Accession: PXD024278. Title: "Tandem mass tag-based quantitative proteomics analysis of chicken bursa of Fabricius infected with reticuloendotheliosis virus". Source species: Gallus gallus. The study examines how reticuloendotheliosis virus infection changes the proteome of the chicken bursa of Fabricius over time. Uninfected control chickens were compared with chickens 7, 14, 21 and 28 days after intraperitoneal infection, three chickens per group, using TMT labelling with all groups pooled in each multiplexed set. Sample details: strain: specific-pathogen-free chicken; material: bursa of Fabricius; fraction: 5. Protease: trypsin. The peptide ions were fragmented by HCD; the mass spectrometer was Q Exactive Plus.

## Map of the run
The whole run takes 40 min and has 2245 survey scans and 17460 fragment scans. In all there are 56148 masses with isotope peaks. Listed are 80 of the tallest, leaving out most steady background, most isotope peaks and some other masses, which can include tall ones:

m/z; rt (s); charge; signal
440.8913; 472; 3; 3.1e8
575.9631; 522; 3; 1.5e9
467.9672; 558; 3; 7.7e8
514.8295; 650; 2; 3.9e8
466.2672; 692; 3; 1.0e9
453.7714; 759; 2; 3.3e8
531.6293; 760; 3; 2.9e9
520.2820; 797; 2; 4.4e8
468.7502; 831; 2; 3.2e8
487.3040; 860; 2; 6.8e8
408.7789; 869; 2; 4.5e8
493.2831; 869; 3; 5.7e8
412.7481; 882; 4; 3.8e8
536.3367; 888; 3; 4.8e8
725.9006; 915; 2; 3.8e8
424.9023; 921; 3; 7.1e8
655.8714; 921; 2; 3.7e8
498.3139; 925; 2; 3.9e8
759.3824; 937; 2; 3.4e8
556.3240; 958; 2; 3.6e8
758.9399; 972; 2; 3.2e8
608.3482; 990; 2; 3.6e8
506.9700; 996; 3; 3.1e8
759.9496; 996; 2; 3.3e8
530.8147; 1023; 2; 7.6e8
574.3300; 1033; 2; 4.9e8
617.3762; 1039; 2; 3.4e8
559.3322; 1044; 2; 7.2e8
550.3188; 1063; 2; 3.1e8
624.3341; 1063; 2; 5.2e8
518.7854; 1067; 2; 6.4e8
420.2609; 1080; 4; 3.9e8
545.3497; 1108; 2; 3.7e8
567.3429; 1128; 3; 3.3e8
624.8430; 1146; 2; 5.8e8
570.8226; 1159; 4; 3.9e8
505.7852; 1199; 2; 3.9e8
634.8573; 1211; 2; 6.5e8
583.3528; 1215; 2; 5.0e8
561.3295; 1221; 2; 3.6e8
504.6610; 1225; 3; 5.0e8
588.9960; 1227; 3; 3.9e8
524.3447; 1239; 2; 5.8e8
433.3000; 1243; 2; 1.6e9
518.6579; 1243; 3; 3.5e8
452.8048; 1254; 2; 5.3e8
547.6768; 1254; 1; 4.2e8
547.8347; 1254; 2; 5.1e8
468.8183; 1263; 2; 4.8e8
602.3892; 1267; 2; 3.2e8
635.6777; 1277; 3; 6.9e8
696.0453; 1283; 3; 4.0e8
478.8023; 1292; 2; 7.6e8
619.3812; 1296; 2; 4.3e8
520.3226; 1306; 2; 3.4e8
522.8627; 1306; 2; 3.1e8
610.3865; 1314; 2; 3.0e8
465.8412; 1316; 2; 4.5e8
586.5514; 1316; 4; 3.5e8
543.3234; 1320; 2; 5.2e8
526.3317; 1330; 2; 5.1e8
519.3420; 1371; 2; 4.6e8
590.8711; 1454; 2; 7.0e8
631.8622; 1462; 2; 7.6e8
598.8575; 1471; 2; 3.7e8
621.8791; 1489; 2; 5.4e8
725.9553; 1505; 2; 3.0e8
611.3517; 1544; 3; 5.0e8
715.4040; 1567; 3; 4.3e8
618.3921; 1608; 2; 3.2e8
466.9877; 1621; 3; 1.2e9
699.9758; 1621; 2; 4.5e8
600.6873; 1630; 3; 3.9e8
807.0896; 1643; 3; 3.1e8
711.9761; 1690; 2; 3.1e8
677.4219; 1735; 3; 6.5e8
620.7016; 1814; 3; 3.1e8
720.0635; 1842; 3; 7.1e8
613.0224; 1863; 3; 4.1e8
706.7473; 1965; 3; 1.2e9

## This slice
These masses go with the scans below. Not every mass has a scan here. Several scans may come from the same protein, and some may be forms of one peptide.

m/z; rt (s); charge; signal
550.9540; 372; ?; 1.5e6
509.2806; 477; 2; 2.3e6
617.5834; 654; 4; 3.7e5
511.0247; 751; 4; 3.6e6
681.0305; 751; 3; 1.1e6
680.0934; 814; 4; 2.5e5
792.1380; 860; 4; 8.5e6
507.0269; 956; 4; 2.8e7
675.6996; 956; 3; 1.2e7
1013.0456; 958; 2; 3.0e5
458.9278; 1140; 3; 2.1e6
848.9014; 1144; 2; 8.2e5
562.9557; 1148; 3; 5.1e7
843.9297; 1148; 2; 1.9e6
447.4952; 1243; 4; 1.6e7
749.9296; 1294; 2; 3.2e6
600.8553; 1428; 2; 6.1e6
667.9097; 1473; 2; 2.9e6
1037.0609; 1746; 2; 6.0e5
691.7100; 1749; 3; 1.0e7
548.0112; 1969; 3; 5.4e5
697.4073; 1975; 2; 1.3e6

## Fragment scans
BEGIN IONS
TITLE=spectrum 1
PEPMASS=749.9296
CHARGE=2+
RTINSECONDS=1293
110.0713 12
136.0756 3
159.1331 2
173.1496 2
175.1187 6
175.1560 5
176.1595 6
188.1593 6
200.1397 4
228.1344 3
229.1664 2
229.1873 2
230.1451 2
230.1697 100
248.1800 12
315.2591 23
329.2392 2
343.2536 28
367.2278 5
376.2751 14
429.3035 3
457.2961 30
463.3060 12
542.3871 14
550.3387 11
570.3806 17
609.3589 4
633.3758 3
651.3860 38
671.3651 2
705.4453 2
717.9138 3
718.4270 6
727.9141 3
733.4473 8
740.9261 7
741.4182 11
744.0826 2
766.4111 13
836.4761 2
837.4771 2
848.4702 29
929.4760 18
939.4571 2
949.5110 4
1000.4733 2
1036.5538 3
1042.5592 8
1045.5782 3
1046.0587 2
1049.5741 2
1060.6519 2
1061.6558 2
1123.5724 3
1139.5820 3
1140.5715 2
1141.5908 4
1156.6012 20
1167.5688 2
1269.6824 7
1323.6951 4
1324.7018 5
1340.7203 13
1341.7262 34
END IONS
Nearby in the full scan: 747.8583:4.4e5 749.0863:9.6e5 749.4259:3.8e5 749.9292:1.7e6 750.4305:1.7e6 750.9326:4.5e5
Proposed sequence: [TMT6plex]-INLYDTSSK[TMT6plex]
Match confidence: confident
Explained peaks:
- imm Y, 136.08
- internal NL-CO, 200.14
- internal NL, 228.13
- tag ion, 230.17
- a(1), 315.26
- b(1), 343.25
- y(1), 376.28
- a(2), 429.30
- b(2), 457.30
- y(2), 463.31
- a(3), 542.39
- y(3), 550.34
- b(3), 570.38
- y(4)-H2O, 633.38
- y(4), 651.39
- a(4), 705.45
- b(4), 733.45
- precursor-H2O 2+, 740.93
- precursor-NH3 2+, 741.42
- y(5), 766.41
- b(5), 848.47
- y(6), 929.48
- b(6), 949.51
- b(7), 1036.55
- y(7), 1042.56
- b(8), 1123.57
- y(8)-NH3, 1139.58
- y(8), 1156.60

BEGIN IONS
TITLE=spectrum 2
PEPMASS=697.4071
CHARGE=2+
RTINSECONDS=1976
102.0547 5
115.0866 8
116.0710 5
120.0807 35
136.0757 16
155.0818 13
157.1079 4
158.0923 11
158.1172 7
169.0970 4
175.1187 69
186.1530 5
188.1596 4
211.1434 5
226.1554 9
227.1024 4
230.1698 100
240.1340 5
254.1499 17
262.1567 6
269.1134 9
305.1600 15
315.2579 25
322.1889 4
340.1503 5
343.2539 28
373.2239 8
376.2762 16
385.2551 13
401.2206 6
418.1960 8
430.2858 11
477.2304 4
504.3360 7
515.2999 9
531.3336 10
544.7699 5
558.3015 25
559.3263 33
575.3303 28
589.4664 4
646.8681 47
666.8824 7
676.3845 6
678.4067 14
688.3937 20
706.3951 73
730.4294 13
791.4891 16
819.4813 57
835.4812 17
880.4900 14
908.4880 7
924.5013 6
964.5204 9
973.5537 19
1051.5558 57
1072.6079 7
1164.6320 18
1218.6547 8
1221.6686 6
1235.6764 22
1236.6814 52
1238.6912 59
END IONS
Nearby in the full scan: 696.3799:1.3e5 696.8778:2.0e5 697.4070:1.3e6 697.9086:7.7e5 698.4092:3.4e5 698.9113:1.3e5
Proposed sequence: [TMT6plex]-LSEFIPGVFR
Match confidence: confident
Explained peaks:
- imm E, 102.05
- imm F, 120.08
- internal PG, 155.08
- y(1)-H2O, 157.11
- y(1)-NH3, 158.09
- y(1), 175.12
- internal IP, 211.14
- tag ion, 230.17
- internal PGV, 254.15
- y(2)-NH3, 305.16
- a(1), 315.26
- y(2), 322.19
- b(1), 343.25
- internal PGVF, 401.22
- b(2), 430.29
- internal SEFI, 477.23
- a(3), 531.33
- y(5)-NH3, 558.30
- b(3), 559.33
- y(5), 575.33
- precursor-H2O 2+, 688.39
- b(4), 706.40
- a(5), 791.49
- b(5), 819.48
- y(7), 835.48
- y(8), 964.52
- b(7), 973.55
- y(9), 1051.56

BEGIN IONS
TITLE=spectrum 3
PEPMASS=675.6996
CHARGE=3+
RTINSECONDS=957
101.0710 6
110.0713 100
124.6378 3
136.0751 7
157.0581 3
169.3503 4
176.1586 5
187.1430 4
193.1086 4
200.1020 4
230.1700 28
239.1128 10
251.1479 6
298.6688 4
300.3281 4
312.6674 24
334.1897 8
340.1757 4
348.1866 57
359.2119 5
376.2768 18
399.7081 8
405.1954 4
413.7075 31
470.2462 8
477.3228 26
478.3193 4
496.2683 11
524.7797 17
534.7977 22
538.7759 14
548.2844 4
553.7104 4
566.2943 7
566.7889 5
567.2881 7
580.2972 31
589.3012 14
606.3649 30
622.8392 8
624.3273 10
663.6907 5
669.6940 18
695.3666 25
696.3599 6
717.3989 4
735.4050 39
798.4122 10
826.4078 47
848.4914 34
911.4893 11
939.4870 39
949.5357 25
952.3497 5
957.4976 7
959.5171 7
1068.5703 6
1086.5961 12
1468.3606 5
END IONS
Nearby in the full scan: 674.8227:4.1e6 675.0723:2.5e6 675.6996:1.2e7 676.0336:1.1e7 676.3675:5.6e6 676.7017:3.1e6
Proposed sequence: [TMT6plex]-EHQAMLHTLEETK[TMT6plex]
Match confidence: confident
Explained peaks:
- imm Q, 101.07
- imm H, 110.07
- internal QA, 200.10
- tag ion, 230.17
- internal HT, 239.11
- internal LH, 251.15
- b(3) 2+, 312.67
- b(4) 2+, 348.19
- b(1), 359.21
- y(1), 376.28
- b(5)-NH3 2+, 405.20
- b(5) 2+, 413.71
- b(6) 2+, 470.25
- y(2), 477.32
- b(2), 496.27
- y(7)-H2O 2+, 534.80
- b(7) 2+, 538.78
- b(8)-H2O 2+, 580.30
- b(8) 2+, 589.30
- y(3), 606.36
- b(3), 624.33
- precursor-H2O 3+, 669.69
- b(4), 695.37
- y(4)-H2O, 717.40
- y(4), 735.41
- a(5), 798.41
- b(5), 826.41
- y(5), 848.49
- a(6), 911.49
- b(6), 939.49
- y(6), 949.54
- y(7), 1086.60

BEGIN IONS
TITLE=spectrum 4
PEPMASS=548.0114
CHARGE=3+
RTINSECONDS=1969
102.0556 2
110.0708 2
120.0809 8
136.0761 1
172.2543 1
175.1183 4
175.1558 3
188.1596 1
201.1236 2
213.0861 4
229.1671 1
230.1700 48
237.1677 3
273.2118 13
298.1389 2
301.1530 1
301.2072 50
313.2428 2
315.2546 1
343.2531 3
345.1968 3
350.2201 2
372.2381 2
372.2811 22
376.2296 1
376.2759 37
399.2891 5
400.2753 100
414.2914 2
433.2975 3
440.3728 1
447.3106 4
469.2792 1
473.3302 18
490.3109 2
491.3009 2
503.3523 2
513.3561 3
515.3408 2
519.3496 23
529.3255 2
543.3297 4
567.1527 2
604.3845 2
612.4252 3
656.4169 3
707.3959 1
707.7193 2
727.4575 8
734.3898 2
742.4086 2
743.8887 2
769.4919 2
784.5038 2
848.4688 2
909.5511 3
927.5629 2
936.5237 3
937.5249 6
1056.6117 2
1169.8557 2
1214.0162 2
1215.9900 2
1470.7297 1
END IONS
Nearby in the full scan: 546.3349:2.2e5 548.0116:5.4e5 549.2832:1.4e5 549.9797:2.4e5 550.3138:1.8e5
Proposed sequence: [TMT6plex]-LLGVDLSELPK[TMT6plex]
Match confidence: fairly confident
Explained peaks:
- imm E, 102.06
- tag ion, 230.17
- y(2) 2+, 237.17
- a(1), 315.25
- b(1), 343.25
- y(1), 376.28
- y(2), 473.33
- b(3), 513.36
- b(4), 612.43
- b(5), 727.46
- b(7)-H2O, 909.55
- b(7), 927.56
- b(8), 1056.61

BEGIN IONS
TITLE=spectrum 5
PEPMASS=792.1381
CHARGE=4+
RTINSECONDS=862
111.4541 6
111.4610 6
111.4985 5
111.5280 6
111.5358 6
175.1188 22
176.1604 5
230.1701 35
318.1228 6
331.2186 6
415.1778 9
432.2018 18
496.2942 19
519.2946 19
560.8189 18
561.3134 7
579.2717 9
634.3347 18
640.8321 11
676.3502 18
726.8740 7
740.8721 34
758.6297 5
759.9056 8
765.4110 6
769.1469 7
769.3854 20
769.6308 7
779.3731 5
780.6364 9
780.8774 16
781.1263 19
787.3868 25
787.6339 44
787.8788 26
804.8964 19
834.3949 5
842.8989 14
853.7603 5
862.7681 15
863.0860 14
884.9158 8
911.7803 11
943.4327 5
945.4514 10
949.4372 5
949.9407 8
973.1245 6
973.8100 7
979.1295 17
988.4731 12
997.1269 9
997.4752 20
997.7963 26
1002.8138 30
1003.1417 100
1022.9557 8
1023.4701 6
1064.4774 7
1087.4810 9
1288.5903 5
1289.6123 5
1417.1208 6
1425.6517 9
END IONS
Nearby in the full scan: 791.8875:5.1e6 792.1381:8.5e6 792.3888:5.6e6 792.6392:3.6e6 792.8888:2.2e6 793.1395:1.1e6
Proposed sequence: [TMT6plex]-TSSK[TMT6plex]EEC[Carbamidomethyl]AEQC[Carbamidomethyl]ETETK[TMT6plex]FPC[Carbamidomethyl]R via the M+1 peak
Match confidence: confident
Explained peaks:
- y(1), 175.12
- tag ion, 230.17
- y(2)-NH3, 318.12
- b(1), 331.22
- y(3)-NH3, 415.18
- y(3), 432.20
- b(5) 2+, 496.29
- y(6) 2+, 519.29
- b(6) 2+, 560.82
- y(4), 579.27
- y(8) 2+, 634.33
- b(7) 2+, 640.83
- b(8) 2+, 676.35
- b(9) 2+, 740.87
- precursor-H2O 4+, 787.39
- precursor-NH3 4+, 787.63
- precursor-NH3 4+ M+1, 787.88
- b(10) 2+, 804.90
- y(11)-NH3 2+, 834.39
- y(11) 2+, 842.90
- b(16) 3+, 862.77
- b(11) 2+, 884.92
- b(17) 3+, 911.78
- y(19) 3+, 945.45
- b(12) 2+, 949.44
- b(12) 2+ M+1, 949.94
- b(19) 3+, 997.48
- y(14) 2+, 1022.96
- b(14) 2+, 1064.48
- y(15) 2+, 1087.48

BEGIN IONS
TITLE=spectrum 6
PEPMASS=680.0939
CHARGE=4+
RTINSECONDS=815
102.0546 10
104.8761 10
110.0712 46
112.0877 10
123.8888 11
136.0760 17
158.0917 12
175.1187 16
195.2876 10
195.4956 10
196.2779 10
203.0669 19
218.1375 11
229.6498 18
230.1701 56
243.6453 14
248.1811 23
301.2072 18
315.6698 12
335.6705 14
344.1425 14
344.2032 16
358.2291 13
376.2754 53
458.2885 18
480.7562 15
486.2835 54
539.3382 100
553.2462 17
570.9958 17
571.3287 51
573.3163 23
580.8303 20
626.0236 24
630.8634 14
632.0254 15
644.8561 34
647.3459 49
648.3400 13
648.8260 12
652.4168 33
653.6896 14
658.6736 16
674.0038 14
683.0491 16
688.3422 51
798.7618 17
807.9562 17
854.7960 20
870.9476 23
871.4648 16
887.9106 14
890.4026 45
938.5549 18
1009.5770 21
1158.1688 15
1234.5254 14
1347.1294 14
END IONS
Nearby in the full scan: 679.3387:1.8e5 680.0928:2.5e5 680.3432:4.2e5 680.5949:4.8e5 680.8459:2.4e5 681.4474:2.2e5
Proposed sequence: [TMT6plex]-AGQSDSDSGAELSHHAGTQIYK[TMT6plex]
Match confidence: confident
Explained peaks:
- imm E, 102.05
- imm H, 110.07
- imm Y, 136.08
- internal SD, 203.07
- tag ion, 230.17
- b(1), 301.21
- b(2), 358.23
- y(1), 376.28
- a(3), 458.29
- b(3), 486.28
- y(2), 539.34
- b(4), 573.32
- y(16) 3+, 648.34
- y(3), 652.42
- b(5), 688.34
- b(7), 890.40
- y(6), 938.55
- y(7), 1009.58
- b(11), 1234.53

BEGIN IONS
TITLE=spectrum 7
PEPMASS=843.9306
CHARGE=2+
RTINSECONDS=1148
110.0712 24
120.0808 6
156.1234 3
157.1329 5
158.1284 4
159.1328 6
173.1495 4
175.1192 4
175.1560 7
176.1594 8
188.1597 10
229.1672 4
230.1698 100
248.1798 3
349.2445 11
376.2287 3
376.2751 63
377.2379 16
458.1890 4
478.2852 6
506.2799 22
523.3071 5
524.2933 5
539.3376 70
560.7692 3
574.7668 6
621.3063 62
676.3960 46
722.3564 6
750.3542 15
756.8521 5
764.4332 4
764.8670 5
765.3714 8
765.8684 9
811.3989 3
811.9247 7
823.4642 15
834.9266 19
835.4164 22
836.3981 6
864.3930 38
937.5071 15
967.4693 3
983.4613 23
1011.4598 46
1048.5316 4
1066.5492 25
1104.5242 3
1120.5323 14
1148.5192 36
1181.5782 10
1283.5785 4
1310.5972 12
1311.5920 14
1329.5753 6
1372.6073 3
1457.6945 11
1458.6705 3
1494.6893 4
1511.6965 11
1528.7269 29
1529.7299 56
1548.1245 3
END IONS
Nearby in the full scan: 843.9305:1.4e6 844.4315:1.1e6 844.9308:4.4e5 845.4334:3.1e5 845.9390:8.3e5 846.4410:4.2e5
Proposed sequence: [TMT6plex]-FEDENFHYK[TMT6plex]
Match confidence: confident
Explained peaks:
- imm H, 110.07
- imm F, 120.08
- tag ion, 230.17
- a(1), 349.24
- y(1), 376.28
- b(1), 377.24
- a(2), 478.29
- b(2), 506.28
- y(2), 539.34
- b(7) 2+, 574.77
- b(3), 621.31
- y(3), 676.40
- a(4), 722.36
- b(4), 750.35
- y(4), 823.46
- precursor-H2O 2+, 834.93
- precursor-NH3 2+, 835.42
- a(5), 836.40
- b(5), 864.39
- y(5), 937.51
- a(6), 983.46
- b(6), 1011.46
- y(6)-H2O, 1048.53
- y(6), 1066.55
- b(7), 1148.52
- y(7), 1181.58
- a(8), 1283.58
- b(8), 1311.59

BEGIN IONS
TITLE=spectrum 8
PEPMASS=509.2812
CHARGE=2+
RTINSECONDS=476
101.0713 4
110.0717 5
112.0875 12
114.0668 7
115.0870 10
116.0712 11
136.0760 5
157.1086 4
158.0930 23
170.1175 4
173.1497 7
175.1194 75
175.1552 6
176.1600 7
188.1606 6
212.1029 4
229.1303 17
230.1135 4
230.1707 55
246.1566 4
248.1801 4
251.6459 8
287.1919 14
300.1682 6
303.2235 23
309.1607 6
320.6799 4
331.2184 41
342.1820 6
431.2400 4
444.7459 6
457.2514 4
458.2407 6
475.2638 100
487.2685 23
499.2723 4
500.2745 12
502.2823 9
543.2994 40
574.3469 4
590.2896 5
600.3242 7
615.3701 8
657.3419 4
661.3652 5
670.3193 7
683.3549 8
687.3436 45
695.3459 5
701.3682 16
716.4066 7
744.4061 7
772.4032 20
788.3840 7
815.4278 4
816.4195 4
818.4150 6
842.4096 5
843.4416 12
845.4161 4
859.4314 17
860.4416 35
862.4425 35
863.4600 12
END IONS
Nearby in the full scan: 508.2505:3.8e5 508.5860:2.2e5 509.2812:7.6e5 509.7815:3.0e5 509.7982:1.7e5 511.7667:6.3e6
Proposed sequence: [TMT6plex]-TPN[Deamidated]GTAAR
Match confidence: confident
Explained peaks:
- imm R-NH3, 112.09
- y(1)-H2O, 157.11
- y(1)-NH3, 158.09
- y(1), 175.12
- internal GTA-H2O, 212.10
- y(2)-NH3, 229.13
- internal GTA, 230.11
- tag ion, 230.17
- y(2), 246.16
- y(3)-NH3, 300.17
- a(1), 303.22
- b(1), 331.22
- y(5)-H2O, 457.25
- y(5)-NH3, 458.24
- y(5), 475.26
- precursor-H2O 2+, 500.27
- b(3), 543.30
- y(6), 590.29
- b(4), 600.32
- y(7)-NH3, 670.32
- b(5)-H2O, 683.35
- y(7), 687.34
- b(5), 701.37
- a(6), 744.41
- b(6), 772.40
- b(7), 843.44

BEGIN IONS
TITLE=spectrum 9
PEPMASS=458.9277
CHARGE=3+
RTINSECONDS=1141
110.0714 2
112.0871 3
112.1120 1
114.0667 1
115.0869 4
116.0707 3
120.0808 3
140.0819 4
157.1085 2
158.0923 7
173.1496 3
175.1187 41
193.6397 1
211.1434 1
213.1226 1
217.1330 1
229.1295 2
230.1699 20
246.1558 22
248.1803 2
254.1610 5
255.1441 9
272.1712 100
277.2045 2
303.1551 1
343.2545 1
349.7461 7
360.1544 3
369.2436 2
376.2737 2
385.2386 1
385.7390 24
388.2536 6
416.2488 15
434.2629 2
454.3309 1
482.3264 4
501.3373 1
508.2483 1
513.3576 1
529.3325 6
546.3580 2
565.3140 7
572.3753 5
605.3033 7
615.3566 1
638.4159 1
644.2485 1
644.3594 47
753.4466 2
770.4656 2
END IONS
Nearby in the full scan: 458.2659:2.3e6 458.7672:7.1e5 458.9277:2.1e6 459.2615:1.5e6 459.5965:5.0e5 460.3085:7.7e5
Proposed sequence: [TMT6plex]-RLVGDPFDAR
Match confidence: confident
Explained peaks:
- imm R-NH3, 112.09
- imm F, 120.08
- y(1)-H2O, 157.11
- y(1)-NH3, 158.09
- y(1), 175.12
- b(1) 2+, 193.64
- y(2)-NH3, 229.13
- tag ion, 230.17
- y(2), 246.16
- y(5) 2+, 303.16
- internal DPF, 360.15
- b(5) 2+, 385.74
- b(6) 2+, 434.26
- b(2)-NH3, 482.33
- y(4), 508.25
- b(8) 2+, 565.31
- y(5), 605.30
- b(4)-NH3, 638.42
- b(5)-NH3, 753.45
- b(5), 770.47

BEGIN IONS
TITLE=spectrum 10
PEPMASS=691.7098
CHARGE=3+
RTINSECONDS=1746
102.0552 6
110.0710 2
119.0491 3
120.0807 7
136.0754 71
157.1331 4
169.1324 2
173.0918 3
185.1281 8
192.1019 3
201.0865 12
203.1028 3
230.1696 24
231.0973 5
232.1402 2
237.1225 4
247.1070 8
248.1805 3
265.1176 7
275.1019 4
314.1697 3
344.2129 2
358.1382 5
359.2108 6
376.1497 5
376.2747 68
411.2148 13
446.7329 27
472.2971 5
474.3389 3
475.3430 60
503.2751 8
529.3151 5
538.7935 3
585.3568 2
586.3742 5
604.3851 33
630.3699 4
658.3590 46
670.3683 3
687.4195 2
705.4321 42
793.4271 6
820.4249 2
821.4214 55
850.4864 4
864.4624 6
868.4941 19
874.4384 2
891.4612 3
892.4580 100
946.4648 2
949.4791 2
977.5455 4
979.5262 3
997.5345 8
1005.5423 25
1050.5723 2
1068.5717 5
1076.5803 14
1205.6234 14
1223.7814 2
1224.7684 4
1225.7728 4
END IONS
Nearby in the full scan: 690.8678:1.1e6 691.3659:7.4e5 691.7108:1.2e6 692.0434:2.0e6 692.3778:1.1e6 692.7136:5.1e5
Proposed sequence: [TMT6plex]-ELGEYALAEYTEVK[TMT6plex]
Match confidence: confident
Explained peaks:
- imm E, 102.06
- imm Y, 136.08
- internal AL-CO, 157.13
- internal AE-CO, 173.09
- internal AL, 185.13
- internal AE, 201.09
- internal TE-CO, 203.10
- tag ion, 230.17
- internal TE, 231.10
- internal YT-CO, 237.12
- internal YT-H2O, 247.11
- internal YT, 265.12
- internal LAE, 314.17
- y(4)-H2O 2+, 344.21
- b(1), 359.21
- y(1), 376.27
- b(2), 472.30
- y(2), 475.34
- b(3), 529.32
- y(3)-H2O, 586.37
- y(3), 604.39
- b(4), 658.36
- y(4)-H2O, 687.42
- y(4), 705.43
- a(5), 793.43
- b(5), 821.42
- y(5)-H2O, 850.49
- a(6), 864.46
- y(5), 868.49
- b(6), 892.46
- a(7), 977.55
- y(6)-H2O, 979.53
- y(6), 997.53
- b(7), 1005.54
- y(7)-H2O, 1050.57
- y(7), 1068.57
- b(8), 1076.58
- b(9), 1205.62

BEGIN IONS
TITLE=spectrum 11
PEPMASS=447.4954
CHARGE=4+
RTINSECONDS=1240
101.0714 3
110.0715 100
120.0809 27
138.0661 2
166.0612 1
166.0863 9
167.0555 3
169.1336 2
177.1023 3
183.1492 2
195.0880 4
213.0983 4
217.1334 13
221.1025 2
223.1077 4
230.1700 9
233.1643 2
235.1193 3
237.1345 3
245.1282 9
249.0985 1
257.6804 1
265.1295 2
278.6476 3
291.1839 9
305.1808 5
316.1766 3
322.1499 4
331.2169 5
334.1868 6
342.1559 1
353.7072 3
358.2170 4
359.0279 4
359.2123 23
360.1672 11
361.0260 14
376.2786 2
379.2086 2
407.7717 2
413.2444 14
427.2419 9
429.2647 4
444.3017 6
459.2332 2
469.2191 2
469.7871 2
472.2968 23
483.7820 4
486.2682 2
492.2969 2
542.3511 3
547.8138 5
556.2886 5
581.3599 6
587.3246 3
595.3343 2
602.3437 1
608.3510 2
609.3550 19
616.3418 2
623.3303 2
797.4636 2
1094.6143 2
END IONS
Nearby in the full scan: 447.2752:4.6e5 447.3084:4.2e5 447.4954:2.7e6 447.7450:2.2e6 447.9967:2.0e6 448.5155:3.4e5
Proposed sequence: [TMT6plex]-ELHPFLQHPVHGF
Match confidence: confident
Explained peaks:
- imm Q, 101.07
- imm H, 110.07
- imm F, 120.08
- y(1), 166.09
- internal HG, 195.09
- internal PF-CO, 217.13
- y(2), 223.11
- tag ion, 230.17
- internal HP, 235.12
- internal VH, 237.13
- internal PF, 245.13
- y(5) 2+, 278.65
- b(3) 2+, 305.18
- a(1), 331.22
- internal HPV, 334.19
- y(3)-H2O, 342.16
- b(4) 2+, 353.71
- b(1), 359.21
- y(3), 360.17
- internal LQH, 379.21
- b(5) 2+, 427.24
- a(2), 444.30
- y(4), 459.23
- b(2), 472.30
- b(6) 2+, 483.78
- internal PFLQ, 486.27
- b(7) 2+, 547.81
- y(5), 556.29
- a(3), 581.36
- b(3), 609.36
- b(8) 2+, 616.34
- internal PFLQH, 623.33
- b(7), 1094.61

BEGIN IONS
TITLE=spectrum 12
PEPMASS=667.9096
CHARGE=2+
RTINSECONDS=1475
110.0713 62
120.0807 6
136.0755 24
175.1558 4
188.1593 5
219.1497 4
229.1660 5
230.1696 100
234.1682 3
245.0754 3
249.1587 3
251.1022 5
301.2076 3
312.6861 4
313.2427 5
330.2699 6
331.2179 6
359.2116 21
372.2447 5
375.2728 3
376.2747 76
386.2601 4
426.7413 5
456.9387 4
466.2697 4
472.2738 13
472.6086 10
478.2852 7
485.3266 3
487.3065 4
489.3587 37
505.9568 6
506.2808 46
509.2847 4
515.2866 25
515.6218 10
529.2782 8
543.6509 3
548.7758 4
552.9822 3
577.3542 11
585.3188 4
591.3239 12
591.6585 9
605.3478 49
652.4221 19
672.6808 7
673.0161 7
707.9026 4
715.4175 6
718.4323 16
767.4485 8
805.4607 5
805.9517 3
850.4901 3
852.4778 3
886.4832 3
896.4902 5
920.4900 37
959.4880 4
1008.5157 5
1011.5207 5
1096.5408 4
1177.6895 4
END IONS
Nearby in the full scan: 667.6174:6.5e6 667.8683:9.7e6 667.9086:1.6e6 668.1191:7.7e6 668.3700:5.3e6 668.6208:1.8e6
Proposed sequence: [TMT6plex]-AAITIEMK[TMT6plex]
Match confidence: fairly confident
Explained peaks:
- tag ion, 230.17
- b(1), 301.21
- b(2), 372.24
- y(1), 376.27
- b(3), 485.33
- y(5), 850.49
Likely co-fragmented peptide: [TMT6plex]-EFVISDHK[TMT6plex]ELDEDYIK[TMT6plex]/4 at m/z 667.62, with y(2) 489.36, b(2) 506.28, b(3) 605.35, y(3) 652.42, b(4) 718.43, y(4) 767.45, b(5) 805.46, y(5) 896.49, b(6) 920.49, y(6) 1011.52

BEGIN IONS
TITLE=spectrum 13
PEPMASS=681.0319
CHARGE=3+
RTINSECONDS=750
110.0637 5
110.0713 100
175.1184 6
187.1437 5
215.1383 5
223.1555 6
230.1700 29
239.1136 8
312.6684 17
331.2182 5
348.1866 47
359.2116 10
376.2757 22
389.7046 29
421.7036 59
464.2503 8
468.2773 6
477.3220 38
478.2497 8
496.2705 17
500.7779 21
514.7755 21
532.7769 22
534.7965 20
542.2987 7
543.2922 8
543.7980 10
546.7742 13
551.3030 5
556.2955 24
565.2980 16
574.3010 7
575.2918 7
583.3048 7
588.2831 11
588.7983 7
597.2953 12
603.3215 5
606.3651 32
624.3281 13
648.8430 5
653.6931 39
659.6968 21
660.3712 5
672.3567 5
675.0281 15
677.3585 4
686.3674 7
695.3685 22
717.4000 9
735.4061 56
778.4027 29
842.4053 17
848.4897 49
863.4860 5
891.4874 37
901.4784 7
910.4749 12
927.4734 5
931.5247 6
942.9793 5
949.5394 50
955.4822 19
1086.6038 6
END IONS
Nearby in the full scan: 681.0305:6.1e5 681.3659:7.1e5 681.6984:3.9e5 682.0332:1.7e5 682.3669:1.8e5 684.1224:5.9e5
Against scan 3, the neutral mass is about 16.00 Da heavier. Shared peaks include that scan's b(4) 2+, y(1), y(2), y(3), y(4), y(5), y(6) and y(7). Moved by the same mass, divided by the ion's charge: that scan's b(5) to 842.41, b(5) 2+ to 421.70, b(6) to 955.48, b(6) 2+ to 478.25, b(7) 2+ to 546.77.
Proposed sequence: [TMT6plex]-EHQAM[Oxidation]LHTLEETK[TMT6plex]
Match confidence: confident
Explained peaks:
- imm H, 110.07
- internal TL-CO, 187.14
- internal TL, 215.14
- tag ion, 230.17
- internal HT, 239.11
- b(3) 2+, 312.67
- a(1), 331.22
- b(4) 2+, 348.19
- b(1), 359.21
- y(1), 376.28
- b(5) 2+, 421.70
- a(2), 468.28
- y(2), 477.32
- b(6) 2+, 478.25
- b(2), 496.27
- y(7)-H2O 2+, 534.80
- y(7) 2+, 543.80
- b(7) 2+, 546.77
- b(8) 2+, 597.30
- y(3), 606.37
- b(3), 624.33
- precursor-CH4SO 3+, 659.70
- precursor-H2O 3+, 675.03
- b(4)-H2O, 677.36
- b(4), 695.37
- y(4)-H2O, 717.40
- y(4), 735.41
- b(5)-CH4SO, 778.40
- b(5), 842.41
- y(5), 848.49
- b(6)-CH4SO, 891.49
- y(6)-H2O, 931.52
- y(6), 949.54
- b(6), 955.48
- y(7), 1086.60

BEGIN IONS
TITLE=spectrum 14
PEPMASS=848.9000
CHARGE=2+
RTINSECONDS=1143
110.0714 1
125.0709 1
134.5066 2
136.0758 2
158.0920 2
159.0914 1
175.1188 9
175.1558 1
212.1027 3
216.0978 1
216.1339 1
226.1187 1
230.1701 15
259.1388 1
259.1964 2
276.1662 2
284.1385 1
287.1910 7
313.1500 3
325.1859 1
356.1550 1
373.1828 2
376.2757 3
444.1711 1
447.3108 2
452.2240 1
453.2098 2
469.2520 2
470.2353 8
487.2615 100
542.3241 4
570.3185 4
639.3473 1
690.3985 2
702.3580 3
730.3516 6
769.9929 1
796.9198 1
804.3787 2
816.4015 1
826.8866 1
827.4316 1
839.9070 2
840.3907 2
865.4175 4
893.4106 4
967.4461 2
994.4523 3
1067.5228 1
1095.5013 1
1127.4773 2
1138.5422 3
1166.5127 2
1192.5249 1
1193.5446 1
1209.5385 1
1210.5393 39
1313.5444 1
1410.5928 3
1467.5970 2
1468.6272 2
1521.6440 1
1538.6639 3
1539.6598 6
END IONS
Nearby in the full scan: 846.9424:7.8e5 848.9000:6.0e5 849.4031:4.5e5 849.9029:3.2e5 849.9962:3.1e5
Proposed sequence: [TMT6plex]-GPWC[Carbamidomethyl]YTTDPNTR
Match confidence: confident
Explained peaks:
- imm Y, 136.08
- y(1)-NH3, 158.09
- imm W, 159.09
- y(1), 175.12
- internal PN, 212.10
- internal NT, 216.10
- tag ion, 230.17
- y(2)-NH3, 259.14
- a(1), 259.20
- y(2), 276.17
- internal PW, 284.14
- b(1), 287.19
- internal PNT, 313.15
- y(3)-NH3, 373.18
- internal PWC[Carbamidomethyl], 444.17
- y(4)-H2O, 469.25
- y(4)-NH3, 470.24
- y(4), 487.26
- a(3), 542.32
- b(3), 570.32
- a(4), 702.36
- b(4), 730.35
- y(7), 804.38
- precursor-H2O 2+, 839.91
- precursor-NH3 2+, 840.39
- a(5), 865.42
- b(5), 893.41
- y(8), 967.45
- b(6), 994.45
- b(7), 1095.50
- y(9), 1127.48
- b(8)-H2O, 1192.52
- b(8), 1210.54
- y(10), 1313.54
- y(11), 1410.59

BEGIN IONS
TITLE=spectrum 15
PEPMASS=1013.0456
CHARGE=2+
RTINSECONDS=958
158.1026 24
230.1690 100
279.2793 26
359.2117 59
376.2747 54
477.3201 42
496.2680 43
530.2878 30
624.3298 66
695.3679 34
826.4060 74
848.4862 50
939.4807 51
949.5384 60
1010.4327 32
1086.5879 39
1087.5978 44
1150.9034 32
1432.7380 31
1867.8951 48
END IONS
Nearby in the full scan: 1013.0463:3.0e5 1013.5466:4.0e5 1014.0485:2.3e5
The same neutral mass as scan 3, at another charge and at about the same time. The peaks in common include scan 3's b(4), b(5), b(6), y(1), y(2), y(5), y(6) and y(7).
Proposed sequence: [TMT6plex]-EHQAMLHTLEETK[TMT6plex]
Match confidence: confident
Explained peaks:
- tag ion, 230.17
- b(1), 359.21
- y(1), 376.27
- y(2), 477.32
- b(2), 496.27
- b(3), 624.33
- b(4), 695.37
- b(5), 826.41
- y(5), 848.49
- b(6), 939.48
- y(6), 949.54
- y(7), 1086.59
- y(7) M+1, 1087.60

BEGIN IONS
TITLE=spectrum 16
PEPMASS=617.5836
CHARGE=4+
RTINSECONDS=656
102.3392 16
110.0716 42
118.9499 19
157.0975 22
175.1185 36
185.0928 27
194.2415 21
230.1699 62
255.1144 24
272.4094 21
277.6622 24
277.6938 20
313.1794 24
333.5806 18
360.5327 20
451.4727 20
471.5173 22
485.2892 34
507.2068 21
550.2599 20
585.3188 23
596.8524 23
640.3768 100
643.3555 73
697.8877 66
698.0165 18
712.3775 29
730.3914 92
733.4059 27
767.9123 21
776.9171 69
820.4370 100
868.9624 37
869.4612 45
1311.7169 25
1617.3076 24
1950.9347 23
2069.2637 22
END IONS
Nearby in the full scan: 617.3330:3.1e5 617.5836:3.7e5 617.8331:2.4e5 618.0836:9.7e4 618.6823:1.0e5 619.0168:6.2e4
Proposed sequence: [TMT6plex]-SPASASPSSADSGQQRPHIK[TMT6plex] via the M+1 peak
Match confidence: fairly confident
Explained peaks:
- imm H, 110.07
- internal SP-CO, 157.10
- internal SP, 185.09
- tag ion, 230.17
- b(3), 485.29
- y(8) 2+, 596.85
- y(9) 2+, 640.38
- b(5), 643.36
- y(10) 2+, 697.89
- b(6)-H2O, 712.38
- b(6), 730.39
- y(11) 2+, 733.41
- y(12)-H2O 2+, 767.91
- y(12) 2+, 776.92
- y(13) 2+, 820.44
- y(14) 2+, 868.96
- y(14) 2+ M+1, 869.46

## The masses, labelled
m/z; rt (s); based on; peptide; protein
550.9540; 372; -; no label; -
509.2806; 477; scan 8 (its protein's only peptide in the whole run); [TMT6plex]-TPN[Deamidated]GTAAR; Alpha-1,4 glucan phosphorylase (Q7ZZK3) (rests on one peptide)
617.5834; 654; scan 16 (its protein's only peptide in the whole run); [TMT6plex]-SPASASPSSADSGQQRPHIK[TMT6plex] via the M+1 peak; SOX8 (rests on one peptide)
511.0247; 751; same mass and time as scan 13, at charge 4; [TMT6plex]-EHQAM[Oxidation]LHTLEETK[TMT6plex]; CLU
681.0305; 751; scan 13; [TMT6plex]-EHQAM[Oxidation]LHTLEETK[TMT6plex]; CLU
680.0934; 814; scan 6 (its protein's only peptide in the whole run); [TMT6plex]-AGQSDSDSGAELSHHAGTQIYK[TMT6plex]; SOX8 (rests on one peptide)
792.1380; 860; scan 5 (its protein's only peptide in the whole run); [TMT6plex]-TSSK[TMT6plex]EEC[Carbamidomethyl]AEQC[Carbamidomethyl]ETETK[TMT6plex]FPC[Carbamidomethyl]R via the M+1 peak; PLG (rests on one peptide)
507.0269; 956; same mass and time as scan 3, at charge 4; [TMT6plex]-EHQAMLHTLEETK[TMT6plex]; CLU
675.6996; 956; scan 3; [TMT6plex]-EHQAMLHTLEETK[TMT6plex]; CLU
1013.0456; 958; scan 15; [TMT6plex]-EHQAMLHTLEETK[TMT6plex]; CLU
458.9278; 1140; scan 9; [TMT6plex]-RLVGDPFDAR; ALDH1A3
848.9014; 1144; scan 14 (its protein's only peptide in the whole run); [TMT6plex]-GPWC[Carbamidomethyl]YTTDPNTR; PLG (rests on one peptide)
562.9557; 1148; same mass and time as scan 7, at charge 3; [TMT6plex]-FEDENFHYK[TMT6plex]; PPID
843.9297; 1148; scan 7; [TMT6plex]-FEDENFHYK[TMT6plex]; PPID
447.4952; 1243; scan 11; [TMT6plex]-ELHPFLQHPVHGF; CLU
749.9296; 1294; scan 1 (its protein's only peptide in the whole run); [TMT6plex]-INLYDTSSK[TMT6plex]; Uncharacterized protein (Q5F3W8) (rests on one peptide)
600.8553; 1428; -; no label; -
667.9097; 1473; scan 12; [TMT6plex]-AAITIEMK[TMT6plex]; PPWD1
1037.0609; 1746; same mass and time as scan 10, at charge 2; [TMT6plex]-ELGEYALAEYTEVK[TMT6plex]; ALDH1A3
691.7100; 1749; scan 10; [TMT6plex]-ELGEYALAEYTEVK[TMT6plex]; ALDH1A3
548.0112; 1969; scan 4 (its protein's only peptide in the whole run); [TMT6plex]-LLGVDLSELPK[TMT6plex]; LCMT2 (rests on one peptide)
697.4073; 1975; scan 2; [TMT6plex]-LSEFIPGVFR; WASHC5

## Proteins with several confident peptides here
- Scans 3, 11, 13 and 15: 2 peptides of Clusterin (CLU, A0A8V0Y0J2). These scans cover residues 117-129 and 287-299 of its 503 residues.
- Scans 5 and 14: 2 peptides of Plasminogen (PLG, F1NWX6). These scans cover residues 43-62 and 161-172 of its 802 residues.
- Scans 6 and 16: 2 peptides of Transcription factor SOX-8 (SOX8, P57074). These scans cover residues 188-209 and 338-357 of its 470 residues.
- Scans 9 and 10: 2 peptides of Aldehyde dehydrogenase (ALDH1A3, A0A8V0Z2F8). These scans cover residues 351-360 and 498-511 of its 522 residues.